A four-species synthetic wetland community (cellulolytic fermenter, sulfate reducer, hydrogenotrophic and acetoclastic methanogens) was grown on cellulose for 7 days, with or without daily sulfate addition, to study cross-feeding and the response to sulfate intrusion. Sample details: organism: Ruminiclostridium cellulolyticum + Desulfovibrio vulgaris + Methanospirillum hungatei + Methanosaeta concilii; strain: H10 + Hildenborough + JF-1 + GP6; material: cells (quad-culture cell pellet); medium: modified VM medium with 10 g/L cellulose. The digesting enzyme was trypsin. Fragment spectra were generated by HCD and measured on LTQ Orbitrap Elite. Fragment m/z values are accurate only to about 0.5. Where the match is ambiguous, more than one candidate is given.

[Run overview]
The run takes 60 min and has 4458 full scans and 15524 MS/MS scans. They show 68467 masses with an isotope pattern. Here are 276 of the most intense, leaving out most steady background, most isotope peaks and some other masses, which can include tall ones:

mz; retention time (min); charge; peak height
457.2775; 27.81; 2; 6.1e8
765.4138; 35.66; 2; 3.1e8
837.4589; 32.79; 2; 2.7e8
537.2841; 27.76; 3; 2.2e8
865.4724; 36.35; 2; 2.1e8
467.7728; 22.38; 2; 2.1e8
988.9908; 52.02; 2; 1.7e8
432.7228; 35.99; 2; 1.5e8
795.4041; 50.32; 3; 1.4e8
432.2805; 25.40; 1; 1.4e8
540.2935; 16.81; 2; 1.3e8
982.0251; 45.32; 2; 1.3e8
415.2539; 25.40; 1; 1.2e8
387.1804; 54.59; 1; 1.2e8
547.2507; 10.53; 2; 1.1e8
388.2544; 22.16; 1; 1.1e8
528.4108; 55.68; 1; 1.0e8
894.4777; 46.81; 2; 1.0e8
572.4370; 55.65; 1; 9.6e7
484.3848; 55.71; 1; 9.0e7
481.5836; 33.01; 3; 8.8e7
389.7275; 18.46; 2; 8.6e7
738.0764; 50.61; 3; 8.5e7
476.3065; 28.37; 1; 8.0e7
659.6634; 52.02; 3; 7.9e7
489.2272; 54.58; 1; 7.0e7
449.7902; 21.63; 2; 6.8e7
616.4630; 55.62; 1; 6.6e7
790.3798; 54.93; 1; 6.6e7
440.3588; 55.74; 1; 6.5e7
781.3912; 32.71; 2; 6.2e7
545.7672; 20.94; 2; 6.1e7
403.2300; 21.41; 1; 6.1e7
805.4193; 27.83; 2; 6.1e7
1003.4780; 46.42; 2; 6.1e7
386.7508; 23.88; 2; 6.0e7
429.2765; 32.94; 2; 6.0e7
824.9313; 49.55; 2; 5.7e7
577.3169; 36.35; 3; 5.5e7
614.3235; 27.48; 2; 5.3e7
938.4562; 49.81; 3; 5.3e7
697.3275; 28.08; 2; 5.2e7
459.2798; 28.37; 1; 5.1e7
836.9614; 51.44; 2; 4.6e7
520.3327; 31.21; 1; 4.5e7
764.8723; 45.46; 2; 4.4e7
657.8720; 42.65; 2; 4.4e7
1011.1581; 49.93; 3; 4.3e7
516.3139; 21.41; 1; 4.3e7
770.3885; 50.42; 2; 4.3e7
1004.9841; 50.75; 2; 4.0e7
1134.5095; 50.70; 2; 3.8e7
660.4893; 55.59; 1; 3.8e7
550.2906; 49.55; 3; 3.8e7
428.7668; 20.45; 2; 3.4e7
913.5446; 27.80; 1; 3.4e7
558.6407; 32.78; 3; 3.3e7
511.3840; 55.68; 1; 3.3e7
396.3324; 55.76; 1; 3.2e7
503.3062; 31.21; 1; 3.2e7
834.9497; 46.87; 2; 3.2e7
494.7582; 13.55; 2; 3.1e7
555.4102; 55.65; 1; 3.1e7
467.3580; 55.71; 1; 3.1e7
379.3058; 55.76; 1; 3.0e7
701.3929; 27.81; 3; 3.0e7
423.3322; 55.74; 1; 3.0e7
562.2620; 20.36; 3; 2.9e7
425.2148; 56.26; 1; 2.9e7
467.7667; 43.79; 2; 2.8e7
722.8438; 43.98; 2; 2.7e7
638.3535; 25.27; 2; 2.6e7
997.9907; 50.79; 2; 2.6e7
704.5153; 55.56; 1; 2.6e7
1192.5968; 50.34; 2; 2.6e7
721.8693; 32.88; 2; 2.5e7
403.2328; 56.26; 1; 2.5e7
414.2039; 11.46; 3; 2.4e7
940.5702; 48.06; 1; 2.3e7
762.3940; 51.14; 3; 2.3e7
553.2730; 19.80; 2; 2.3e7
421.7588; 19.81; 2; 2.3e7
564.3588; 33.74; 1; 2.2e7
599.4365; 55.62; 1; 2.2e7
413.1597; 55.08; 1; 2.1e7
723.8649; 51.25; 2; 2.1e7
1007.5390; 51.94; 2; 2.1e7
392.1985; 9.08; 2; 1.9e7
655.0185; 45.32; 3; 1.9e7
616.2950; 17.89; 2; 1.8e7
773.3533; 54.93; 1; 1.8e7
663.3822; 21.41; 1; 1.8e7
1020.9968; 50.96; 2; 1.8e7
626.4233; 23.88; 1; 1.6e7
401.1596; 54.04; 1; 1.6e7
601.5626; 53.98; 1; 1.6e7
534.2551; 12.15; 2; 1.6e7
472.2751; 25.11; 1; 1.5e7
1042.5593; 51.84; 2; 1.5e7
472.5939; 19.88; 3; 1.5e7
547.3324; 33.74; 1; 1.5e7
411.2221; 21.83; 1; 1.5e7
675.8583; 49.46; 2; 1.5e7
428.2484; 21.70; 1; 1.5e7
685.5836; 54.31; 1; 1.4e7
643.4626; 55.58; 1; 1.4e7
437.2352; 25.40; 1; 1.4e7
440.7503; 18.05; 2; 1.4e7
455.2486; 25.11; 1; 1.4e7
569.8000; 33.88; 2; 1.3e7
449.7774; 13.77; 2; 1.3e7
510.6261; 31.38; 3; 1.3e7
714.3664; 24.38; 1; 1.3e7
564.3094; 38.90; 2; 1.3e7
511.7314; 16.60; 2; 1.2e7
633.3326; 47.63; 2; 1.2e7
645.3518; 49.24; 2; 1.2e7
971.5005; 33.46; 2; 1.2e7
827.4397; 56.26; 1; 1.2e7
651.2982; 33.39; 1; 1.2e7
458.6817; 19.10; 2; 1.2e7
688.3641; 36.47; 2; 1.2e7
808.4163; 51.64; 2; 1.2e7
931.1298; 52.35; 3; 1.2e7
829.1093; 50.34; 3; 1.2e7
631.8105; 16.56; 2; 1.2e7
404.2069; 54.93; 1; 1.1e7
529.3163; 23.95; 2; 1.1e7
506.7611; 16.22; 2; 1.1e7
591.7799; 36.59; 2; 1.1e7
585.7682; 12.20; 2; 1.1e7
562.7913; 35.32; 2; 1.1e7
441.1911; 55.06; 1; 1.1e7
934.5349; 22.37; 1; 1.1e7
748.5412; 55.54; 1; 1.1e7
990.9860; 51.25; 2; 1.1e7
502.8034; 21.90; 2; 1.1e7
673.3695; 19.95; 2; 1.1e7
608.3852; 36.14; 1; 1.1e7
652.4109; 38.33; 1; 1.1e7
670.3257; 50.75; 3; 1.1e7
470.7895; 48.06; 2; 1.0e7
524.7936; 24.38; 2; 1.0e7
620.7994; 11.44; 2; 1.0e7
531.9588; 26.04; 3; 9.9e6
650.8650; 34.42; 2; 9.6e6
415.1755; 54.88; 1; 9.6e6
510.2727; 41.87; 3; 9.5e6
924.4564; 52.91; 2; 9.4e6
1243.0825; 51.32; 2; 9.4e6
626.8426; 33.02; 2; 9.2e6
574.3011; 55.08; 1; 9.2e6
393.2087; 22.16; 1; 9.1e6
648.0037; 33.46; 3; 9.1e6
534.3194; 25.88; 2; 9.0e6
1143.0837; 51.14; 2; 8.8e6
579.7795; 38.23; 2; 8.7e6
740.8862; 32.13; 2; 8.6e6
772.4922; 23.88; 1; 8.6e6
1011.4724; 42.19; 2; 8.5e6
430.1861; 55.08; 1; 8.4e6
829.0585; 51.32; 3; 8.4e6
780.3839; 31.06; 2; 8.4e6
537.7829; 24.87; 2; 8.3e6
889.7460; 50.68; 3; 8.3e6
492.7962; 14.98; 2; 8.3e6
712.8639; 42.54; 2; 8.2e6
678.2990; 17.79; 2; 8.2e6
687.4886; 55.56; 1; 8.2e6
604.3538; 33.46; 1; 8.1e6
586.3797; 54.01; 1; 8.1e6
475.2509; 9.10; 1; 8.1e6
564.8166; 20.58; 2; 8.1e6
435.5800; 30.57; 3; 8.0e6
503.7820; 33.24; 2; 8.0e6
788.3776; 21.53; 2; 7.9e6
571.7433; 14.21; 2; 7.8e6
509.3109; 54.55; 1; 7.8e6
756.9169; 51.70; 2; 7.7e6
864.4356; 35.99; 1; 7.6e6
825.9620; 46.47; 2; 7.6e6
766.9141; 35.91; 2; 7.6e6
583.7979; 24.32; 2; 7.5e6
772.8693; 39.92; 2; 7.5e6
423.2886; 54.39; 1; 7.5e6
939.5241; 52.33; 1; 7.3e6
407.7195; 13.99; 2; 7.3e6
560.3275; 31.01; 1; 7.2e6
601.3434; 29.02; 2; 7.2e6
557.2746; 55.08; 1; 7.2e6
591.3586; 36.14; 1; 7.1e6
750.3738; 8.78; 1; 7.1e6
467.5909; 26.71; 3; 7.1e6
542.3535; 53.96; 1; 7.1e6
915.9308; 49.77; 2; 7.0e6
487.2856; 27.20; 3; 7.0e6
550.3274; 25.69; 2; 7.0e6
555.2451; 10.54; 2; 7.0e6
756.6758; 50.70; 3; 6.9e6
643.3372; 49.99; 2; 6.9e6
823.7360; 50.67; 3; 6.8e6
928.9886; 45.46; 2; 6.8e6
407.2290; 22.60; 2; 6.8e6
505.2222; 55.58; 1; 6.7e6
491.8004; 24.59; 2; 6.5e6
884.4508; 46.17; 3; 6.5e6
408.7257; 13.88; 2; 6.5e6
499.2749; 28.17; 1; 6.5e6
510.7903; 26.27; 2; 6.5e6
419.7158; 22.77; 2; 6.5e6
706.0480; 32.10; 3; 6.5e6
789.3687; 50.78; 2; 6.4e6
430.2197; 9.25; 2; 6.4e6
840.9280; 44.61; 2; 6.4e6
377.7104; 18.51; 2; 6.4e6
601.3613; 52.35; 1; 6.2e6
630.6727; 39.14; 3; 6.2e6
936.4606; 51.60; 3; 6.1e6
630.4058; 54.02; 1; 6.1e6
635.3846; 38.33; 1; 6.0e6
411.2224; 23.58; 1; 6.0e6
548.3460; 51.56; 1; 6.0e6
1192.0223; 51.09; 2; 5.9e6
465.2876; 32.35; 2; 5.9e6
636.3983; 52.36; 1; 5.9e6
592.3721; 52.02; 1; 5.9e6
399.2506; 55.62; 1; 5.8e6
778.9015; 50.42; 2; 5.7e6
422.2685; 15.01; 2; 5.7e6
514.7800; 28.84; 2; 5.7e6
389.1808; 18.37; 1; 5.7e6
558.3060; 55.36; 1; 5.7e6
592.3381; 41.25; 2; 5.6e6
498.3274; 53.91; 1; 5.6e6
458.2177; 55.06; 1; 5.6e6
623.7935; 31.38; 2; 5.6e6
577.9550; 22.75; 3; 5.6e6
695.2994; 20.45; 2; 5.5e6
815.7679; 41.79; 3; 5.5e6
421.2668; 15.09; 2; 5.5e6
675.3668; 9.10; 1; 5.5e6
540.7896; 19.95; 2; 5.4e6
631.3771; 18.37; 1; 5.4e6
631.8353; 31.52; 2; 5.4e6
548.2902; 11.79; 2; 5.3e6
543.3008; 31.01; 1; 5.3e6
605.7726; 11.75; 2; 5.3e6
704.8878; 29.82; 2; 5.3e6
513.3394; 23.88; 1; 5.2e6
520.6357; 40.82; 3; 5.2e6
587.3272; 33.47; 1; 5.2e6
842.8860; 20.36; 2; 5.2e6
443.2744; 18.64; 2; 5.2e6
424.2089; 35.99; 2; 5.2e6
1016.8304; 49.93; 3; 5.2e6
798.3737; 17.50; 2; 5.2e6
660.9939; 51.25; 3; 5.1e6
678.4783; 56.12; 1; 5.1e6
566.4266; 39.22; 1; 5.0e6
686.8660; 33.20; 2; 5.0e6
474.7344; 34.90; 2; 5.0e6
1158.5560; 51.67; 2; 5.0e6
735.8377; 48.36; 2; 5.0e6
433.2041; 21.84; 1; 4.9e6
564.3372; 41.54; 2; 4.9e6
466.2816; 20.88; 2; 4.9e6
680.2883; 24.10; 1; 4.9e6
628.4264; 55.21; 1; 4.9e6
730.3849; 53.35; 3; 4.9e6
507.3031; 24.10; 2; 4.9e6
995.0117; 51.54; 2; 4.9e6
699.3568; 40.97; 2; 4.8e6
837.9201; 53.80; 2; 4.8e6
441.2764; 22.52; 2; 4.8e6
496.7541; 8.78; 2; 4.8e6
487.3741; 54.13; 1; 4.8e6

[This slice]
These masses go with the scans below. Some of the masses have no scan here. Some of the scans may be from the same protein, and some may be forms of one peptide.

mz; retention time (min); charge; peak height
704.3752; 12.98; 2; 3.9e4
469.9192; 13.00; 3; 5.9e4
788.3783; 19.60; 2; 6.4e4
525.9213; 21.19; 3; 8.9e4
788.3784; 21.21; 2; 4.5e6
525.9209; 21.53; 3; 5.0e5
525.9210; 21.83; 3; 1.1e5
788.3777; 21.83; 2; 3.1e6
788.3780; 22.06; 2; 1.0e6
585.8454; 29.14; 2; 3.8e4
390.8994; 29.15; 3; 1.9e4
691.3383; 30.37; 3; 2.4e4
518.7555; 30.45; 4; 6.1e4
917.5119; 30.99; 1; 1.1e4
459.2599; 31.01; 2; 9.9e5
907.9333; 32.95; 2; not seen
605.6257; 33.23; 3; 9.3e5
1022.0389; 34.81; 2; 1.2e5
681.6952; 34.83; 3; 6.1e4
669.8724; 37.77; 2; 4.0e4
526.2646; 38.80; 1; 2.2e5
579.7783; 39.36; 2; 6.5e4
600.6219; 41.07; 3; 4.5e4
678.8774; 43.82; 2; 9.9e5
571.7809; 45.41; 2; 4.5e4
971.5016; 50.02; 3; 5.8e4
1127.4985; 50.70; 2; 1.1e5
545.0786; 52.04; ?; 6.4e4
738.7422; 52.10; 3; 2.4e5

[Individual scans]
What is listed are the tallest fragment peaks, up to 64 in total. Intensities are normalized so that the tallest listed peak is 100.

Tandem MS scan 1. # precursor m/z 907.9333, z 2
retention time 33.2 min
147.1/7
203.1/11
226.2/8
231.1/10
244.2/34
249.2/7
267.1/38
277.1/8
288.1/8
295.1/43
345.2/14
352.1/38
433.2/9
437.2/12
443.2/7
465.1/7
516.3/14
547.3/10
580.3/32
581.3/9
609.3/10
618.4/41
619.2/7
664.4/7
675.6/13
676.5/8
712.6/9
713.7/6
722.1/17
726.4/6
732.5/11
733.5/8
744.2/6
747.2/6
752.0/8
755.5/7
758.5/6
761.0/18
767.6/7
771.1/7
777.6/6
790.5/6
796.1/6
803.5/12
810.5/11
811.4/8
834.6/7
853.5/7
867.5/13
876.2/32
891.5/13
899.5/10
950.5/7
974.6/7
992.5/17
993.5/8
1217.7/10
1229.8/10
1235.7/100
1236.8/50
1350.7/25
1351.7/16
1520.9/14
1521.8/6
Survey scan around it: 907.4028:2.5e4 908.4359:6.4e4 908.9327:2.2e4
Rank 1: M[Oxidation]FGLDPSTFKQSDTPK
How sure: near certain
Explained peaks:
y11 1235.7
y11 iso1 1236.8
b2 295.1
y11^2 618.4
b3 352.1
a2 267.1
y2 244.2
b5 580.3
y12 1350.7
y14^2 761.0
y12 iso1 1351.7
y14 1520.9
y3 345.2
y7 803.5
a4 437.2
y13^2 732.5
y5 547.3
y11-H2O 1217.7
y11-H2O^2 609.3
b5 iso1 581.3
b2-H2O 277.1
y2-H2O 226.2
y14-H2O^2 752.0
y1 147.1
b4 465.1
y15^2 834.6
y4-NH3 443.2
y8 950.5
y14 iso1 1521.8

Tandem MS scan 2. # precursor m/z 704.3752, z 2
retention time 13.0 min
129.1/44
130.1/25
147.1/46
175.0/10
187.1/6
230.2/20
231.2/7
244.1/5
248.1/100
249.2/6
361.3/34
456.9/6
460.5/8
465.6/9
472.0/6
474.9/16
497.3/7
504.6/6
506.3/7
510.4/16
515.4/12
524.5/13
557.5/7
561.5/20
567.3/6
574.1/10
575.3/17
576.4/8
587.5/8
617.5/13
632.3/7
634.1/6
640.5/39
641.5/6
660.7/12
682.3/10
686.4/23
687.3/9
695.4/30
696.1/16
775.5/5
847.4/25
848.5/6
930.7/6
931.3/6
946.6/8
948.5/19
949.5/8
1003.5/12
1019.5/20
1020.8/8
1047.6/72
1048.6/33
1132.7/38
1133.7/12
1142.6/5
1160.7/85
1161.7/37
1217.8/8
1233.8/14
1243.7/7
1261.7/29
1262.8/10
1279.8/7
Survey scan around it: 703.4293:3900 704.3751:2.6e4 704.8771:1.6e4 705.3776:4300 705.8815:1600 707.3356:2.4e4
Rank 1: SSSSINRDTVITK
How sure: near certain
Explained peaks:
y2 248.1
b11 1160.7
b10 1047.6
a2 or y1 147.1
y1-H2O 129.1
b11 iso1 1161.7
y3 361.3
b10 iso1 1048.6
parent-H2O^2 695.4
b12 1261.7
b8 847.4
y2-H2O 230.2
a10 1019.5
y5 561.5
b9 948.5
b9^2 474.9
y11 1233.8
y11^2 617.5
b10^2 524.5
b12 iso1 1262.8
b2 175.0
y10^2 574.1
y8 946.6
y4 460.5
b9 iso1 949.5
b12-H2O 1243.7
b9-NH3 931.3
b8 iso1 848.5
b3-H2O 244.1
b11-H2O 1142.6

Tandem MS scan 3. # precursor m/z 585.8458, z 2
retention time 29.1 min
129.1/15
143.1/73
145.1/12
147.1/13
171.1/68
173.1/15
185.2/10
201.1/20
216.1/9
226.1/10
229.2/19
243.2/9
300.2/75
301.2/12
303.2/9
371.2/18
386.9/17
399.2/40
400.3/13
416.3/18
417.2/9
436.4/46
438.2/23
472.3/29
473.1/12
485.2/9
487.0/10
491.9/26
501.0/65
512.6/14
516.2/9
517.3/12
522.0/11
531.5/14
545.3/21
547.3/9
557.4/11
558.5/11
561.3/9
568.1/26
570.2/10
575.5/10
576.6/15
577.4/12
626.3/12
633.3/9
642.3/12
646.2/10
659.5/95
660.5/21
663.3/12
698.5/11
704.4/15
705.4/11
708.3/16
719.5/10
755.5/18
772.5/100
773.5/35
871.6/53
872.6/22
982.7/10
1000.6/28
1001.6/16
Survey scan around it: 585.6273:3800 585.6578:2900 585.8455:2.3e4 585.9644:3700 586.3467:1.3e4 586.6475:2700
Rank 1: GLEVINELRK
How sure: near certain
Explained peaks:
y6 772.5
y5 659.5
b3 300.2
a2 143.1
b2 171.1
y8^2 501.0
y7 871.6
y7^2 436.4
b4 399.2
y6 iso1 773.5
y8 1000.6
y7 iso1 872.6
y5 iso1 660.5
y4 545.3
a4 371.2
b7 755.5
y3 416.3
y6^2 386.9
y8 iso1 1001.6
y1-H2O 129.1
b4 iso1 400.3
y1 147.1
b6 626.3
y9^2 557.4
y2 303.2

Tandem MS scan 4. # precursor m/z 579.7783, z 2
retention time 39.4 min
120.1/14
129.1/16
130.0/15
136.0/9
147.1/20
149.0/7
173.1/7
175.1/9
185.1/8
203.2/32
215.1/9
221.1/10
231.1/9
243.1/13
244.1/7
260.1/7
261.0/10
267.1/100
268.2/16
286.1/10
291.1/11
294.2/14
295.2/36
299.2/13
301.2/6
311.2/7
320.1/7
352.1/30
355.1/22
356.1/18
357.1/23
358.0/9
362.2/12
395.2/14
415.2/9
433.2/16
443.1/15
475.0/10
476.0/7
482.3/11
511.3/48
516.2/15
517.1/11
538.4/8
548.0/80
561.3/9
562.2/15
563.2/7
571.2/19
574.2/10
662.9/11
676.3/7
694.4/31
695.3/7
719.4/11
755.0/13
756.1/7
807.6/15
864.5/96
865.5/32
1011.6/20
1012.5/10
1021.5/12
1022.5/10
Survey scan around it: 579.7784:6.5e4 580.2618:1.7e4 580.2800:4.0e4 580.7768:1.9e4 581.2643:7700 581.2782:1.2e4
Against scan 1, this peptide measures about 656.31 Da lighter. Recurring here: scan 1's b2, b3 and y1. Moved by the same mass: scan 1's y8 to 294.2 (y2 here), y12 to 694.4 (y6 here), y14 to 864.5 (y8 here).
Rank 1: M[Oxidation]FGLDPSTFK
How sure: near certain
Explained peaks:
a2 267.1
y8 864.5
b2 295.2
y6 694.4
b3 352.1
y1 147.1
y9 1011.6
y1-H2O 129.1
y7 807.6
b5-H2O 562.2
y2 294.2
y3 395.2
y4 482.3
y5-H2O 561.3
b5-H2O iso1 563.2
y6-H2O 676.3
y6 iso1 695.3

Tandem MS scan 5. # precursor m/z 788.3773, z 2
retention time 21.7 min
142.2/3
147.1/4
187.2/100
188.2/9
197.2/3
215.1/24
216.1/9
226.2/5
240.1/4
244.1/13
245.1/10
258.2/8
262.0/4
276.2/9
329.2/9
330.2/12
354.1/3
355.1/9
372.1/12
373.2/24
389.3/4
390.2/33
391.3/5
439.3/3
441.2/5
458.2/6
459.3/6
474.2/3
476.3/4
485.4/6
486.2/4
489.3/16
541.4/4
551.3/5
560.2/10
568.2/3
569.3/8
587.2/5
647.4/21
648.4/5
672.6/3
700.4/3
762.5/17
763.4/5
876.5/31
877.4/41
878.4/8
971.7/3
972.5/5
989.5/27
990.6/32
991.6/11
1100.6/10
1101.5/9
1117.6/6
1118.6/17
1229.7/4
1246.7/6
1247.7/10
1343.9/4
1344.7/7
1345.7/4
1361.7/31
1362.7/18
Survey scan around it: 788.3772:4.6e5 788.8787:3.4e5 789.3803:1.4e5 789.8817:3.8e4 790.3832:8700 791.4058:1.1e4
Rank 1: TINEQ[Deamidated]LNDSAVNEK
How sure: likely
Next best: TIN[Deamidated]EQLNDSAVNEK, long shot; TINEQLN[Deamidated]DSAVNEK, long shot
Localization is not certain.
Explained peaks, taking the likeliest candidate:
a2 187.2
y3 390.2
y8 876.5
y12 1361.7
y9 989.5
y3-NH3 373.2
b2 215.1
y6 647.4
y12 iso1 1362.7
y10 1118.6
y7 762.5
y4 489.3
y3-H2O 372.1
y5 or y10^2 560.2
y10-H2O 1100.6
y11 1247.7
y2 276.2
b3 329.2
y2-H2O 258.2
b5-H2O 569.3
y12-NH3 1344.7
b4 458.2
y9-NH3 972.5
y7 iso1 763.4
y3 iso1 391.3
b5 587.2
y6 iso1 648.4
b4-NH3 441.2
y11-H2O 1229.7
y1 147.1
y12-NH3 iso1 1345.7
b2-H2O 197.2
b6 700.4

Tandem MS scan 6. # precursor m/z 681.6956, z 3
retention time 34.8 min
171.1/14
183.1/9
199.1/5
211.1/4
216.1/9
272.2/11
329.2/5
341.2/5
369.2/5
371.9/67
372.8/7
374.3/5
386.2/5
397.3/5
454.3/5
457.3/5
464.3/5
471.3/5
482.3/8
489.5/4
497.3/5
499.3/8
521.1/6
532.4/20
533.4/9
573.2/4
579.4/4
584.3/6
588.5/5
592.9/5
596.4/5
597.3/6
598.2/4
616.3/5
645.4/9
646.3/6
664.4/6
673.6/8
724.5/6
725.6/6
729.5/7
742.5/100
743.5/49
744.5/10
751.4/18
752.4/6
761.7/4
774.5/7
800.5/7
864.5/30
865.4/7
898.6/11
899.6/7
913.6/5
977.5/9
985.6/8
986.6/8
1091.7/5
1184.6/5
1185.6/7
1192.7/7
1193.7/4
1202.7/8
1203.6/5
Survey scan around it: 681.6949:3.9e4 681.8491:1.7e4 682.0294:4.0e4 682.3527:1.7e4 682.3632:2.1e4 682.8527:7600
Rank 1: GLTSEQLSNQSGVPIGTLNK
How sure: near certain
Explained peaks:
y7 742.5
y7^2 371.9
y7 iso1 743.5
y5 532.4
b2 171.1
y9 898.6
b3 272.2
y5 iso1 533.4
y6 645.4
y10 985.6
b12 1202.7
b7 729.5
y9 iso1 899.6
y7-H2O 724.5
y3 374.3
b6 616.3
b4-H2O 341.2
b12 iso1 1203.6
y4-H2O 457.3
b9-NH3 913.6
b12-H2O 1184.6

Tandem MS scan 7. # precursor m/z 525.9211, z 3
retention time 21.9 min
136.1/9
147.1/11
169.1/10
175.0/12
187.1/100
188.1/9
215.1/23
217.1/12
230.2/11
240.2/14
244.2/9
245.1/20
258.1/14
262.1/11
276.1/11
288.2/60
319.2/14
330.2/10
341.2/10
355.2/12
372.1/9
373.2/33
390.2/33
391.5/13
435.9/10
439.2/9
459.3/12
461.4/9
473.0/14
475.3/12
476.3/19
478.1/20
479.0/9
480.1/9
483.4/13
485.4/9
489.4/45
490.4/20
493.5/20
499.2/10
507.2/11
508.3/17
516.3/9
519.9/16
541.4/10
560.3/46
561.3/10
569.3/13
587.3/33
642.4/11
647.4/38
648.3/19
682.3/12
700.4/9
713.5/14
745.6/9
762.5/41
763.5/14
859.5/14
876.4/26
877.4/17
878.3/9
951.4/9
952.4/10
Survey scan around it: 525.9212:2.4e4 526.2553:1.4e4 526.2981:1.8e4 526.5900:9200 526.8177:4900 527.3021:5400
Rank 1: TIN[Deamidated]EQLNDSAVNEK
How sure: very likely
Explained peaks:
a2 187.1
y5 560.3
y4 489.4
y7 762.5
y6 647.4
y3 390.2
b5 587.3
y8 876.4
b2 215.1
y6 iso1 648.3
y8 iso1 877.4
y2-H2O 258.1
y7 iso1 763.5
b5-H2O 569.3
b4 459.3
y1 147.1
y2 276.1
y5 iso1 561.3
b3 330.2
b6 700.4

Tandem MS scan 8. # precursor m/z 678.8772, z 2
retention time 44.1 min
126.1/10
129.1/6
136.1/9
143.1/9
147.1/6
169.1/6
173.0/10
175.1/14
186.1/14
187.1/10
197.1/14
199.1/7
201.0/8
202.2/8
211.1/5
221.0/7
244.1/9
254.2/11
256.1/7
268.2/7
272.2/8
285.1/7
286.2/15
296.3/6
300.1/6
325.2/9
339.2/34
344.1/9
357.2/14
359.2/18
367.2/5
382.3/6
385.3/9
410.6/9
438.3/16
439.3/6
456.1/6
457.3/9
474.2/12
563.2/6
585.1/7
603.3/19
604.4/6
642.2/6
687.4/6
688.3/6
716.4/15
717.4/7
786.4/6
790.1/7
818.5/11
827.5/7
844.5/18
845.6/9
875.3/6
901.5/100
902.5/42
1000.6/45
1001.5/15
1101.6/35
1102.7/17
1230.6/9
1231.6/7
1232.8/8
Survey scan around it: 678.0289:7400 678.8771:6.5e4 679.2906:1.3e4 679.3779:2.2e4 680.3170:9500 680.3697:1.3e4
Rank 1: AALTVGQLEDAIR
How sure: near certain
Explained peaks:
y8 901.5
y9 1000.6
y8 iso1 902.5
y10 1101.6
b4-H2O 339.2
y5 603.3
y3 359.2
y7 844.5
y10 iso1 1102.7
b5-H2O 438.3
y6 716.4
y9 iso1 1001.5
b4 357.2
y1 175.1
y4 474.2
b2-NH3 126.1
b2 143.1
y7 iso1 845.6
y4-NH3 457.3
y7-NH3 827.5
y6 iso1 717.4
b3 256.1
b5-H2O iso1 439.3
y5 iso1 604.4

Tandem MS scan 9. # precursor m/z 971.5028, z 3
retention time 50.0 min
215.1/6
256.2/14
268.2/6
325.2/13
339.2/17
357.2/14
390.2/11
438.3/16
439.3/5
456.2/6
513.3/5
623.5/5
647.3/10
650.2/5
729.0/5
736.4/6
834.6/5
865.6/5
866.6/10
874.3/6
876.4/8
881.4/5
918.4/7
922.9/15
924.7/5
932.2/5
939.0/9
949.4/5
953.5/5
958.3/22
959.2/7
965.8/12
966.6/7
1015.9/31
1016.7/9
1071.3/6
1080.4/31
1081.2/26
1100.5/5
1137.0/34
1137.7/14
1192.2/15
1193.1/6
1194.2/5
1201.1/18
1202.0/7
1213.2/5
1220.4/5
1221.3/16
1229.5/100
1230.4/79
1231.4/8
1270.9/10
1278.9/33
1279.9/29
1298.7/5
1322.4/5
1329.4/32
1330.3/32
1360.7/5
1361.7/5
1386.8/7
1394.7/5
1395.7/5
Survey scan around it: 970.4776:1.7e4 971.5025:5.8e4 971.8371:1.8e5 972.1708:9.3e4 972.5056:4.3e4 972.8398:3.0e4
Compared with scan 7, this peptide measures about 1336.75 Da heavier. Recurring here: scan 7's y3, y6 and y8.
Rank 1: AALTVGQLEDAIRTINEQLNDSAVNEK
How sure: near certain
Explained peaks:
y22^2 1229.5
y20^2 1137.0
y23^2 1278.9
y24^2 1329.4
y18^2 1015.9
y19^2 1080.4
y17^2 958.3
y21^2 1201.1
b4-H2O 339.2
b5-H2O 438.3
y16^2 922.9
b4 357.2
b3 256.2
parent-H2O^3 965.8
y3 390.2
y6 647.3
y8 876.4
b8-H2O 736.4
b5 456.2
b5-H2O iso1 439.3
b18-H2O^2 953.5
y10-NH3 1100.5
y12 1360.7
b6 513.3
y12 iso1 1361.7

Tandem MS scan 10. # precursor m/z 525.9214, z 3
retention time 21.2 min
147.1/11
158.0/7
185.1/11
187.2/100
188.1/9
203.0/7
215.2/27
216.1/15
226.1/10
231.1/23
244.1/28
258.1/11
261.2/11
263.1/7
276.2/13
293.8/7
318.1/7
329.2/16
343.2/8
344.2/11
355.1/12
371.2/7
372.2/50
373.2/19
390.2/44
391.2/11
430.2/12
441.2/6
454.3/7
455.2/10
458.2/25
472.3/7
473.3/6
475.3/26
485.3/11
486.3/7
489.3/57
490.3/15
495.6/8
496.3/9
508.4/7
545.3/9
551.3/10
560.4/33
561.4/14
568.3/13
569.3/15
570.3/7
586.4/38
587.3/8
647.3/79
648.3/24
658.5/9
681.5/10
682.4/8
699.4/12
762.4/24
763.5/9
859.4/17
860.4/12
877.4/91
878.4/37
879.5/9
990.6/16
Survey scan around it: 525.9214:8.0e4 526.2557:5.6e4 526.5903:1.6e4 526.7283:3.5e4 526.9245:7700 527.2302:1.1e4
Same precursor as scan 7. A modification may sit on another residue here, which would move the fragments between the two sites. Recurring here: that scan's b2, y1, y2, y3, y4, y5, y6 and y7.
Rank 1: TINEQLN[Deamidated]DSAVNEK
How sure: very likely
Explained peaks:
a2 187.2
y8 877.4
y6 647.3
y4 489.3
y3-H2O 372.2
y3 390.2
b5 586.4
y8 iso1 878.4
y5 560.4
b2 215.2
b4 458.2
y7 762.4
y6 iso1 648.3
y8-H2O 859.4
y9 990.6
b3 329.2
b5-NH3 569.3
y4 iso1 490.3
y5 iso1 561.4
y2 276.2
b5-H2O 568.3
a4 or y8-H2O^2 430.2
b6 699.4
y8-H2O iso1 860.4
y3 iso1 391.2
y1 147.1
y12^2 or b6-H2O 681.5
y7 iso1 763.5
b5 iso1 587.3
y4-NH3 472.3
b5-NH3 iso1 570.3
b4-NH3 441.2

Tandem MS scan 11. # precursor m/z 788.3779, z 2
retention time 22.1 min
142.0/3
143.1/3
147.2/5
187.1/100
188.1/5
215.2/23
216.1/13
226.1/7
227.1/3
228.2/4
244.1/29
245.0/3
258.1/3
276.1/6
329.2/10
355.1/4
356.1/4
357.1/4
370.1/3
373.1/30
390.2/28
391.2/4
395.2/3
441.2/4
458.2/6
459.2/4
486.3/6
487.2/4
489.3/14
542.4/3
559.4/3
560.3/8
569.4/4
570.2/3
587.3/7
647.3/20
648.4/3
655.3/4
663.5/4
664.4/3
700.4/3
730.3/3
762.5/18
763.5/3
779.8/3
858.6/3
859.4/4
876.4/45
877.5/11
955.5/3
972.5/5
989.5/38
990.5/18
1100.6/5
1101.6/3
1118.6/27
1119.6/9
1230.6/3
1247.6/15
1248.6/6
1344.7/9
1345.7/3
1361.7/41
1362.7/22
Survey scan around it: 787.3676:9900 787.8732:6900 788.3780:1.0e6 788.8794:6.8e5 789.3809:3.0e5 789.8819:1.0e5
Same neutral mass as scan 7, in a different charge state and at about the same time. A modification may sit on another residue here, which would move the fragments between the two sites. The peaks in common include scan 7's y1, y2, y3, y4, y5, y6, y7 and y8.
Rank 1: TINEQ[Deamidated]LNDSAVNEK
How sure: near certain
Explained peaks:
a2 187.1
y8 876.4
y12 1361.7
y9 989.5
y3-NH3 or y7-H2O^2 373.1
y3 390.2
y10 1118.6
b2 215.2
y12 iso1 1362.7
y6 647.3
y7 762.5
y9 iso1 990.5
y11 1247.6
y4 489.3
y8 iso1 877.5
b3 329.2
y10 iso1 1119.6
y12-NH3 1344.7
y5 560.3
b5 587.3
b4 458.2
y2 276.1
y11 iso1 1248.6
y9-NH3 972.5
y10-H2O 1100.6
y1 147.2
y8-NH3 859.4
b5-H2O 569.4
b4-NH3 441.2
y3 iso1 391.2
y5-H2O 542.4
y2-H2O 258.1
b6 700.4
a5 559.4
y7 iso1 763.5
y12-NH3 iso1 1345.7
y6 iso1 648.4
y11-NH3 1230.6

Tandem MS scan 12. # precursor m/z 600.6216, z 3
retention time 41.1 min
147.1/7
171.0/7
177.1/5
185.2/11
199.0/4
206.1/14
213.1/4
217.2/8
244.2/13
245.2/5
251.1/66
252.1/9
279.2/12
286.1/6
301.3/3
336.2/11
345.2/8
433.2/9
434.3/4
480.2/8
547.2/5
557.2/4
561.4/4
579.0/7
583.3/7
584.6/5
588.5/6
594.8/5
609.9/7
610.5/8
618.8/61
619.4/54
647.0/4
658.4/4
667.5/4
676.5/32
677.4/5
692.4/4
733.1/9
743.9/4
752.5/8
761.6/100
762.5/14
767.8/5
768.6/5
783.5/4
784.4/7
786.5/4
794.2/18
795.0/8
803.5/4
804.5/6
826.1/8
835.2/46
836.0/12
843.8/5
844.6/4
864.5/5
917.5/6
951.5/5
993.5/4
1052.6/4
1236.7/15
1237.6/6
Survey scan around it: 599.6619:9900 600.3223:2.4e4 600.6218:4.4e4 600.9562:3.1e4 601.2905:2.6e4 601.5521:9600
Against scan 1, the neutral mass is about 15.01 Da lighter. The peaks in common include that scan's y1, y2, y3, y5 and y11^2.
Rank 1: MFGLDPSTFKQ[Deamidated]SDTPK
How sure: near certain
Explained peaks:
y14^2 761.6
a2 251.1
y11^2 618.8
y15^2 835.2
y12^2 or y6 676.5
y11 1236.7
y2 244.2
b2 279.2
b3 336.2
y13^2 733.1
y3 345.2
y14-H2O^2 752.5
y1 147.1
y11-H2O^2 609.9
y7 804.5
y11 iso1 1237.6
y8 951.5
y5 547.2
y6-H2O 658.4
y9 1052.6
y7-H2O 786.5

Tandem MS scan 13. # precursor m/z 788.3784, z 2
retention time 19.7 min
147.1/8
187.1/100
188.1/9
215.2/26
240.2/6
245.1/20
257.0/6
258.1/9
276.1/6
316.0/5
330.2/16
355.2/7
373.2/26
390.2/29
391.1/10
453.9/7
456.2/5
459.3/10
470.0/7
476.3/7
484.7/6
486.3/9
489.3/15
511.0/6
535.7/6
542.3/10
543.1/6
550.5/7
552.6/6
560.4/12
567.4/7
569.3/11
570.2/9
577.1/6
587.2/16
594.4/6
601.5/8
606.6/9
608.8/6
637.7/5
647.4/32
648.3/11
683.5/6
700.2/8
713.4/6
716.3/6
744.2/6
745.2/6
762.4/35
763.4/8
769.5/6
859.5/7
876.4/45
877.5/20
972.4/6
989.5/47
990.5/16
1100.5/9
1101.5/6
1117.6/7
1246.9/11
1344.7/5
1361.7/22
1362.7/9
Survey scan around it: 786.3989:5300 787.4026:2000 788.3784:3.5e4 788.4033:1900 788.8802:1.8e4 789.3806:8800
The same neutral mass as scan 10, at another charge, but 2 min earlier. A modification may sit on another residue here, which would move the fragments between the two sites. Shared peaks include scan 10's b2, y1, y2, y3, y4, y5, y6 and y7.
Rank 1: TIN[Deamidated]EQLNDSAVNEK
How sure: near certain
Explained peaks:
a2 187.1
y9 989.5
y8 876.4
y7 762.4
y6 647.4
y3 390.2
b2 215.2
y3-NH3 373.2
y12 1361.7
y8 iso1 877.5
b3 330.2
b5 587.2
y9 iso1 990.5
y4 489.3
y5 560.4
b5-H2O 569.3
y6 iso1 648.3
y3 iso1 391.1
b4 459.3
y5-H2O 542.3
y2-H2O 258.1
y12 iso1 1362.7
y9-H2O^2 486.3
y10-NH3 1100.5
y7 iso1 763.4
y1 147.1
y8-NH3 859.5
y10 1117.6
y10-NH3 iso1 1101.5
b6-NH3 683.5
y2 276.1
y12-NH3 1344.7

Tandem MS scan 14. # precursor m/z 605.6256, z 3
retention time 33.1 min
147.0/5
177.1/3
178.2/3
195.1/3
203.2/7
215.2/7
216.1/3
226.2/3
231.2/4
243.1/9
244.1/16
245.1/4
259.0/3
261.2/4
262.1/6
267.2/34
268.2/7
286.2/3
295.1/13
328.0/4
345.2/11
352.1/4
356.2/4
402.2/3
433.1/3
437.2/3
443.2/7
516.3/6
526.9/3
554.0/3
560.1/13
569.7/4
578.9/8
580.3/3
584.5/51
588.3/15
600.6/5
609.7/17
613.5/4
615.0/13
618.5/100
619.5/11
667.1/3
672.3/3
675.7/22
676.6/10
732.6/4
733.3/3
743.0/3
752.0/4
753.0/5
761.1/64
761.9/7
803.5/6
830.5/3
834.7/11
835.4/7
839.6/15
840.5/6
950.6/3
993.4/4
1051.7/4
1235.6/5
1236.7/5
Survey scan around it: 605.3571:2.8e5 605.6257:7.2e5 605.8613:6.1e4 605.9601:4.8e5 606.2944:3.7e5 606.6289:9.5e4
Same neutral mass as scan 1, in a different charge state and at about the same time. The peaks in common include that scan's y2, y3, y7, y8, y11, y11^2, y13^2 and y14^2.
Rank 1: M[Oxidation]FGLDPSTFKQSDTPK
How sure: near certain
Explained peaks:
y11^2 618.5
y14^2 761.1
a2 267.2
y12^2 675.7
y11-H2O^2 or y11-NH3^2 609.7
y2 244.1
b2 295.1
y15^2 or b15^2 834.7
y3 345.2
y4-NH3 443.2
y7 803.5
y11 1235.6
y1 147.0
y11 iso1 1236.7
b3 352.1
y13^2 732.6
y9 1051.7
y10^2 569.7
y8 950.6
b8^2 433.1
y2-H2O 226.2
y7^2 402.2
b5 580.3

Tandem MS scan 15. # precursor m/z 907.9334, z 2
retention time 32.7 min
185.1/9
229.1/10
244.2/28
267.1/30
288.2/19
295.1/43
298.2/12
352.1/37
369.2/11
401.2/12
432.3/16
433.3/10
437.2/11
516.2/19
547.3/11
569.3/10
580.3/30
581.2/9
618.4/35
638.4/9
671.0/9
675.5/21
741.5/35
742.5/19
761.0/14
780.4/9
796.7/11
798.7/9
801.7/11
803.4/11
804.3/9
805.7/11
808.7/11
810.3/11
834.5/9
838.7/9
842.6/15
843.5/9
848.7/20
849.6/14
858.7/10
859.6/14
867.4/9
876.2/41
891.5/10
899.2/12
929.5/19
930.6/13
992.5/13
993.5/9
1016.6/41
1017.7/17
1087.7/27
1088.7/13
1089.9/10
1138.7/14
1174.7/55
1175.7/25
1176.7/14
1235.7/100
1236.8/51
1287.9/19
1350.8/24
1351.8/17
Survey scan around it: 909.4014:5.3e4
The same precursor as scan 1 and at about the same time. Recurring here: scan 1's y2, y5, y7, y11, y11^2, y12, y14^2 and y15^2.
Rank 1: M[Oxidation]FGLDPSTFKQSDTPK
How sure: near certain
Explained peaks:
y11 1235.7
y11 iso1 1236.8
b2 295.1
b3 352.1
y11^2 618.4
a2 267.1
b5 580.3
y2 244.2
y12 1350.8
y6 675.5
y12 iso1 1351.8
y10 1138.7
y14^2 761.0
parent-H2O^2 899.2
y7 803.4
a4 437.2
y5 547.3
b5 iso1 581.2
y15^2 834.5

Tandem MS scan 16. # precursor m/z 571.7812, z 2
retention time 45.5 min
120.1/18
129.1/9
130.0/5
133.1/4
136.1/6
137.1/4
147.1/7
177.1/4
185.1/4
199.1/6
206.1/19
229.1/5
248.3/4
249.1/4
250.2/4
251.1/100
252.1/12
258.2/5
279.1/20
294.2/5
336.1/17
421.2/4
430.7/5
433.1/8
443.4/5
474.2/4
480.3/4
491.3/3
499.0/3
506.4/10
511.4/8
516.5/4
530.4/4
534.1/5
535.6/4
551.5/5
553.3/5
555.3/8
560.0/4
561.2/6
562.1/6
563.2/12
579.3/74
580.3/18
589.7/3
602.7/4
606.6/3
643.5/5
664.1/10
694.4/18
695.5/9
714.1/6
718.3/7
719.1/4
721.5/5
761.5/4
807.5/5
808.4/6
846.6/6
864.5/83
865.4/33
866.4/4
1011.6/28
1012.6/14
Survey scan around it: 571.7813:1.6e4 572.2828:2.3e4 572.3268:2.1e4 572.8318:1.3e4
Compared with scan 4, the neutral mass is about 15.99 Da lighter. Recurring here: that scan's y1, y2, y6, y7, y8 and y9. Shifted by that mass: scan 4's b2 to 279.1, b3 to 336.1.
Rank 1: MFGLDPSTFK
How sure: near certain
Explained peaks:
a2 251.1
y8 864.5
y5 579.3
y8 iso1 865.4
y9 1011.6
b2 279.1
y5 iso1 580.3
immonium F 120.1
y6 694.4
b3 336.1
y9 iso1 1012.6
y9^2 506.4
y1-H2O 129.1
y6 iso1 695.5
y8^2 433.1
y1 147.1
y2 294.2
y7 807.5
a4 421.2

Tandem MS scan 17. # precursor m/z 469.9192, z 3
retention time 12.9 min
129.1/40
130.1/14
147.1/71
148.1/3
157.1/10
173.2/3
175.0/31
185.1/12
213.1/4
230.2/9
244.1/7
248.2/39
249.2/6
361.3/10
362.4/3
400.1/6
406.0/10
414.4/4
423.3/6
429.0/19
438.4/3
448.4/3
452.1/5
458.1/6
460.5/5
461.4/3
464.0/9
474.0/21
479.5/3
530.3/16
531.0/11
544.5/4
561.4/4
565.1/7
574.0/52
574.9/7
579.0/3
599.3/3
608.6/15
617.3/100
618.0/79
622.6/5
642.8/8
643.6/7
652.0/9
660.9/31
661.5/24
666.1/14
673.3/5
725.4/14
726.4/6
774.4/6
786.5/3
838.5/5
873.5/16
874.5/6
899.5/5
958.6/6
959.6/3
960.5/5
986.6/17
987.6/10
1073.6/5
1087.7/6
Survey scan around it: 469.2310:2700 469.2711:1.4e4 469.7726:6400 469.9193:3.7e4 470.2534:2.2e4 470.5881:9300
Same neutral mass as scan 2, in a different charge state and at about the same time. The peaks in common include that scan's b2, y2, y3, y4, y5, y10^2 and y11^2.
Rank 1: SSSSINRDTVITK
How sure: near certain
Explained peaks:
y11^2 617.3
y1 147.1
y10^2 574.0
y1-H2O 129.1
y2 248.2
y12^2 660.9
b2 175.0
y8^2 474.0
y9^2 530.3
y11-H2O^2 608.6
y3 361.3
b2-H2O 157.1
y12-H2O^2 652.0
y2-H2O 230.2
parent-H2O^3 464.0
b3-H2O 244.1
y4 460.5
y5 561.4
y3 iso1 362.4

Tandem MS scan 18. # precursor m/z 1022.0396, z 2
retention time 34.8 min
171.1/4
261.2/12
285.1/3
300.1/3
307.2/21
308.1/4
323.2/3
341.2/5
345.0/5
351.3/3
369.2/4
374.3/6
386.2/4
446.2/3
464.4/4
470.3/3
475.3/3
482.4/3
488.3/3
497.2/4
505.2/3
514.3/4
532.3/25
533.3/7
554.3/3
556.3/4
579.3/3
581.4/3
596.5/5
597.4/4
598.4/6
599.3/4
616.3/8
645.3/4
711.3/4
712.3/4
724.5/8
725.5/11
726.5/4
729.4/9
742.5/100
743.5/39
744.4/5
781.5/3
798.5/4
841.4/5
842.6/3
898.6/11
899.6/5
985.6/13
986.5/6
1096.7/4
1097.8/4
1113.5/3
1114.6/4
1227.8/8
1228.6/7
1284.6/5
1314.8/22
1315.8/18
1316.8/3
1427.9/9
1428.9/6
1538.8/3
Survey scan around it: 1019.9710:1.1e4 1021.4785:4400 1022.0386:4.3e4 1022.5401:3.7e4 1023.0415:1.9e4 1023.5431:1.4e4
The same neutral mass as scan 6, in a different charge state and at about the same time. Recurring here: that scan's b6, b7, y3, y5, y6, y7, y9 and y10.
Rank 1: GLTSEQLSNQSGVPIGTLNK
How sure: near certain
Explained peaks:
y7 742.5
y7 iso1 743.5
y5 532.3
y13 1314.8
y13 iso1 1315.8
y10 985.6
y2 261.2
y7-NH3 725.5
y9 898.6
y14 1427.9
b7 729.4
y7-H2O 724.5
y12 1227.8
b6 616.3
y12 iso1 1228.6
y5 iso1 533.3
b6-H2O 598.4
y10 iso1 986.5
y3 374.3
y14 iso1 1428.9
y9 iso1 899.6
b4-H2O 341.2
y8 841.4
b13-NH3 1284.6
b7-H2O 711.3
y11-NH3 1096.7
b2 171.1
y6 645.3
y7-NH3 iso1 726.5
b8-H2O 798.5
y5-H2O 514.3
b5-H2O 470.3
y4 475.3
y15-NH3 1538.8
y8 iso1 842.6
b5 488.3

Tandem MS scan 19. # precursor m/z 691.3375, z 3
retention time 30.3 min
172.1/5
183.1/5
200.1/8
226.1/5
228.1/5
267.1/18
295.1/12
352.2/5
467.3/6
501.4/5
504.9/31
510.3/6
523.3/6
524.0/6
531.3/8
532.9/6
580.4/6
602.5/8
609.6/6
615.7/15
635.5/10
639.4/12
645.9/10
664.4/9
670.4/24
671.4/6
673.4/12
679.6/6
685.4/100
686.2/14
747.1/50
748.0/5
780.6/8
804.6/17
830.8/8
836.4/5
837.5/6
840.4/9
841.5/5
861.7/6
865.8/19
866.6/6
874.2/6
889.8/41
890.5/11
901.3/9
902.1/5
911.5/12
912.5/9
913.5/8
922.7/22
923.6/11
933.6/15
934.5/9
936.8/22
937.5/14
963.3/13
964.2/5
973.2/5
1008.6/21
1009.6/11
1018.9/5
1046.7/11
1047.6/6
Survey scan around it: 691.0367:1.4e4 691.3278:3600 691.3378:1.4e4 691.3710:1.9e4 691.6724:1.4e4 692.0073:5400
Relative to scan 14, this peptide measures about 257.14 Da heavier. Recurring here: scan 14's b2, b3 and b5. Moved by the same mass, divided by the ion's charge: that scan's y2 to 501.4 (y4 here), y3 to 602.5 (y5 here), y11^2 to 747.1 (y13^2 here), y14^2 to 889.8 (y16^2 here).
Rank 1: M[Oxidation]FGLDPSTFKQSDTPKEK
How sure: near certain
Explained peaks:
parent-H2O^3 685.4
y13^2 747.1
y16^2 889.8
a2 267.1
y7 or y14^2 804.6
y17^2 963.3
b2 295.1
y5 602.5
b5 580.4
b3 352.2
y4 501.4

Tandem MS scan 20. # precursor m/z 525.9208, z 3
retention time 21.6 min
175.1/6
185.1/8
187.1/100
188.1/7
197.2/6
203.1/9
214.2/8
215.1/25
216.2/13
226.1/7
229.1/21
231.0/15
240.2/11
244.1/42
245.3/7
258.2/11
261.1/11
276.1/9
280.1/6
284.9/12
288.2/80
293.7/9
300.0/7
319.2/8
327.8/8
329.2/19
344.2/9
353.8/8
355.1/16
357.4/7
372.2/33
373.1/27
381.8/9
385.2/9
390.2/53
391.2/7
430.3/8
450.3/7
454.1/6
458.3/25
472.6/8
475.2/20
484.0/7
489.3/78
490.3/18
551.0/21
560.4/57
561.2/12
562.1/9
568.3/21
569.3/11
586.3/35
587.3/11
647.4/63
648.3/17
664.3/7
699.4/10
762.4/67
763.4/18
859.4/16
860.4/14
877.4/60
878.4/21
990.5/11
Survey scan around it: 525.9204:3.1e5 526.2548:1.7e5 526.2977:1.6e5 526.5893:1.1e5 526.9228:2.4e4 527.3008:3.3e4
Same neutral mass as scan 11, in a different charge state. A modification may sit on another residue here, which would move the fragments between the two sites. Recurring here: scan 11's b3, b4, y2, y3, y4, y5, y6 and y7.
Rank 1: TINEQLN[Deamidated]DSAVNEK
How sure: very likely
Explained peaks:
a2 187.1
y4 489.3
y7 762.4
y6 647.4
y8 877.4
y5 560.4
y3 390.2
b5 586.3
b4 458.3
b2 215.1
b5-H2O 568.3
y8 iso1 878.4
y10-H2O^2 551.0
b3 329.2
y4 iso1 490.3
y7 iso1 763.4
y6 iso1 648.3
y8-H2O 859.4
y5 iso1 561.2
y9 990.5
b5 iso1 587.3
b6 699.4
y2 276.1
y7^2 381.8
a4 or y8-H2O^2 430.3
y3 iso1 391.2
b2-H2O 197.2

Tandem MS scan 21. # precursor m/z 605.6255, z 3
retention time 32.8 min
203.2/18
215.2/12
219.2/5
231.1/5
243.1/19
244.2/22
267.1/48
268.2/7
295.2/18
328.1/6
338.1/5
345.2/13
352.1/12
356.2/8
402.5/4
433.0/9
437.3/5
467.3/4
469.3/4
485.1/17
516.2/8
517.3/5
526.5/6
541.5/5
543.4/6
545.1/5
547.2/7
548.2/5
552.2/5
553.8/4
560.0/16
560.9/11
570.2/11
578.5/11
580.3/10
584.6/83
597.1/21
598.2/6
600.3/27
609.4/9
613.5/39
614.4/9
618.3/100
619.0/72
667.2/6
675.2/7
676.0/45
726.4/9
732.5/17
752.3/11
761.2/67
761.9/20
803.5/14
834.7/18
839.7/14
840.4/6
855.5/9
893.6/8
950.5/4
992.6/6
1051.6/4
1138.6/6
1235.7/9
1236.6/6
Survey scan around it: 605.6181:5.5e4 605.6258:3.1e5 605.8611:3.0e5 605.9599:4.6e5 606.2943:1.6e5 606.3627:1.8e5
The same precursor as scan 14 and at about the same time. Shared peaks include scan 14's y7, y8, y9, y11, y11^2, y12^2, y13^2 and y14^2.
Rank 1: M[Oxidation]FGLDPSTFKQSDTPK
How sure: near certain
Explained peaks:
y11^2 618.3
y14^2 761.2
a2 267.1
y12^2 676.0
y2 244.2
y15^2 or b15^2 834.7
b2 295.2
y13^2 732.5
y7 803.5
y3 345.2
b3 352.1
b5 580.3
y11-H2O^2 609.4
y11 1235.7
y5 547.2
y3-NH3 328.1
y9^2 526.5
y11 iso1 1236.6
y10 1138.6
a4 437.3
y9 1051.6
y8 950.5

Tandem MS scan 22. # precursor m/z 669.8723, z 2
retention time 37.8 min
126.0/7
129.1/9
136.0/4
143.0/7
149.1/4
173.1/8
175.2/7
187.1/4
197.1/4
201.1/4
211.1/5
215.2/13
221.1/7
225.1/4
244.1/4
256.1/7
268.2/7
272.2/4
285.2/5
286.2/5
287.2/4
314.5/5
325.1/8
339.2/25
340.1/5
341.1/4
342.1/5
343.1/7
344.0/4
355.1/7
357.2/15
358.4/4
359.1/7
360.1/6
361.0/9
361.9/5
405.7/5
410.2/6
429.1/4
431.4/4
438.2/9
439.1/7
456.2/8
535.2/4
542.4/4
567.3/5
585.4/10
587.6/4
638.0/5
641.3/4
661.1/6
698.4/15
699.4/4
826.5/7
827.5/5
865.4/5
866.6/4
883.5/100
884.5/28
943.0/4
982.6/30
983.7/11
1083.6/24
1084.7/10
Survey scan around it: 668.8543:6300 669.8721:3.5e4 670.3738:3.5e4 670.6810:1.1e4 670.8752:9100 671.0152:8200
Relative to scan 8, this peptide measures about 18.01 Da lighter. The peaks in common include scan 8's b2, b3, b4 and y1. Moved by the same mass: that scan's y5 to 585.4, y6 to 698.4, y7 to 826.5, y8 to 883.5, y9 to 982.6.
Rank 1: AALTVGQLED[Dehydrated]AIR
How sure: toss-up
Next best: AALTVGQLE[Dehydrated]DAIR, long shot
Localization is not certain.
Explained peaks, taking the likeliest candidate:
y8 883.5
y9 982.6
y8 iso1 884.5
b4-H2O 339.2
y10 1083.6
y6 698.4
b4 357.2
y9 iso1 983.7
y10 iso1 1084.7
y5 585.4
b5-H2O or y4-H2O 438.2
y4 or b5 456.2
b3 256.1
y7 826.5
y1 175.2
b2 143.0
y5-H2O 567.3
y7 iso1 827.5
y10^2 542.4
b7 641.3
b4 iso1 358.4
y6 iso1 699.4

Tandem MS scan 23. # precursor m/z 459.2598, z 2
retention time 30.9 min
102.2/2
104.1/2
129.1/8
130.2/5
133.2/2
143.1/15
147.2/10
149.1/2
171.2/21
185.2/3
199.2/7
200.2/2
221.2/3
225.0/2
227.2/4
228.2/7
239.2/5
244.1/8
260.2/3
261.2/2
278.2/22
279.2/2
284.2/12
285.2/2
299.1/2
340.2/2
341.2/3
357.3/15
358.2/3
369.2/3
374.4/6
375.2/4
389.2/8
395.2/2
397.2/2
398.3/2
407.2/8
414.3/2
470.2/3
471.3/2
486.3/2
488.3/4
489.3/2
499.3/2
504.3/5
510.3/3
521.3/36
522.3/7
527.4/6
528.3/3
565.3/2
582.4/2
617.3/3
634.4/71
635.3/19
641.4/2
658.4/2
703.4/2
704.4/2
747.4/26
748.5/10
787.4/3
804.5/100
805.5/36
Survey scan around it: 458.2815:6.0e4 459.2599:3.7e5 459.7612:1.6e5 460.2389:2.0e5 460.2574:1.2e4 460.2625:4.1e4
Rank 1: LGILNEMK
How sure: near certain
Explained peaks:
y7 804.5
y5 634.4
y7 iso1 805.5
y4 521.3
y6 747.4
y2 278.2
b2 171.2
y5 iso1 635.3
a2 143.1
b3 284.2
y1 147.2
y6 iso1 748.5
y3-H2O 389.2
y1-H2O 129.1
y3 407.2
y4 iso1 522.3
y4-NH3 504.3
y7-NH3 787.4
y2-H2O 260.2
y5-NH3 617.3
b4 397.2
immonium M 104.1

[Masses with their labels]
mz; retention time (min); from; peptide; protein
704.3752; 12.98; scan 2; SSSSINRDTVITK; Uncharacterized protein (B8I8H9)
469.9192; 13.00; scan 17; SSSSINRDTVITK; Uncharacterized protein (B8I8H9)
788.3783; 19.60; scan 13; TIN[Deamidated]EQLNDSAVNEK; Uncharacterized protein (B8I8H9)
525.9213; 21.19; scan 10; TINEQLN[Deamidated]DSAVNEK; Uncharacterized protein (B8I8H9)
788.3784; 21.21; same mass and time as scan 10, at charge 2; TINEQLN[Deamidated]DSAVNEK; Uncharacterized protein (B8I8H9)
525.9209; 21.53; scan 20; TINEQLN[Deamidated]DSAVNEK; Uncharacterized protein (B8I8H9)
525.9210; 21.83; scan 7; TIN[Deamidated]EQLNDSAVNEK; Uncharacterized protein (B8I8H9)
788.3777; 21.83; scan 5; TINEQ[Deamidated]LNDSAVNEK (site uncertain); Uncharacterized protein (B8I8H9)
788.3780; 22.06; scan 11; TINEQ[Deamidated]LNDSAVNEK; Uncharacterized protein (B8I8H9)
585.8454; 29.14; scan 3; GLEVINELRK; Transcriptional regulator, XRE family (B8I080)
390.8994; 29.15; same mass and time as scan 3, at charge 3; GLEVINELRK; Transcriptional regulator, XRE family (B8I080)
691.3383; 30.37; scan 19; M[Oxidation]FGLDPSTFKQSDTPKEK; Uncharacterized protein (B8I8H9)
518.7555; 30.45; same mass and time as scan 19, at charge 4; M[Oxidation]FGLDPSTFKQSDTPKEK; Uncharacterized protein (B8I8H9)
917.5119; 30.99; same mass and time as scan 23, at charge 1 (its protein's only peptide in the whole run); LGILNEMK; Transcriptional regulator, MarR family (B8I2G8) (rests on one peptide)
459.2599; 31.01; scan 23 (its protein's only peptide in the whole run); LGILNEMK; Transcriptional regulator, MarR family (B8I2G8) (rests on one peptide)
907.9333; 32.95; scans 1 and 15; M[Oxidation]FGLDPSTFKQSDTPK; Uncharacterized protein (B8I8H9)
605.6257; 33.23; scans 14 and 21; M[Oxidation]FGLDPSTFKQSDTPK; Uncharacterized protein (B8I8H9)
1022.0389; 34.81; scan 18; GLTSEQLSNQSGVPIGTLNK; Transcriptional regulator, XRE family (B8I080)
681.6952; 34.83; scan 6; GLTSEQLSNQSGVPIGTLNK; Transcriptional regulator, XRE family (B8I080)
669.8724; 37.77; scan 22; AALTVGQLED[Dehydrated]AIR (site uncertain); Uncharacterized protein (B8I8H9)
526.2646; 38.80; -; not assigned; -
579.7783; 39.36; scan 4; M[Oxidation]FGLDPSTFK; Uncharacterized protein (B8I8H9)
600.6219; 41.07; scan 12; MFGLDPSTFKQ[Deamidated]SDTPK; Uncharacterized protein (B8I8H9)
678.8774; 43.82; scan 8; AALTVGQLEDAIR; Uncharacterized protein (B8I8H9)
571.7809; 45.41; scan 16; MFGLDPSTFK; Uncharacterized protein (B8I8H9)
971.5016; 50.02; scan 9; AALTVGQLEDAIRTINEQLNDSAVNEK; Uncharacterized protein (B8I8H9)
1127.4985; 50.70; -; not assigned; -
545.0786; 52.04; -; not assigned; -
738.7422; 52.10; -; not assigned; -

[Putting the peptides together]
- Scans 1, 2, 4, 5, 7, 8, 9, 10, 11, 12, 13, 14, 15, 16, 17, 19, 20, 21 and 22: 7 peptides of Uncharacterized protein (Ccel_0835, B8I8H9). These scans cover residues 31-43 and 52-96 of its 257 residues.
- Scans 3, 6 and 18: 2 peptides of Transcriptional regulator, XRE family (Ccel_3115, B8I080). These scans cover residues 2-11 and 14-33 of its 107 residues.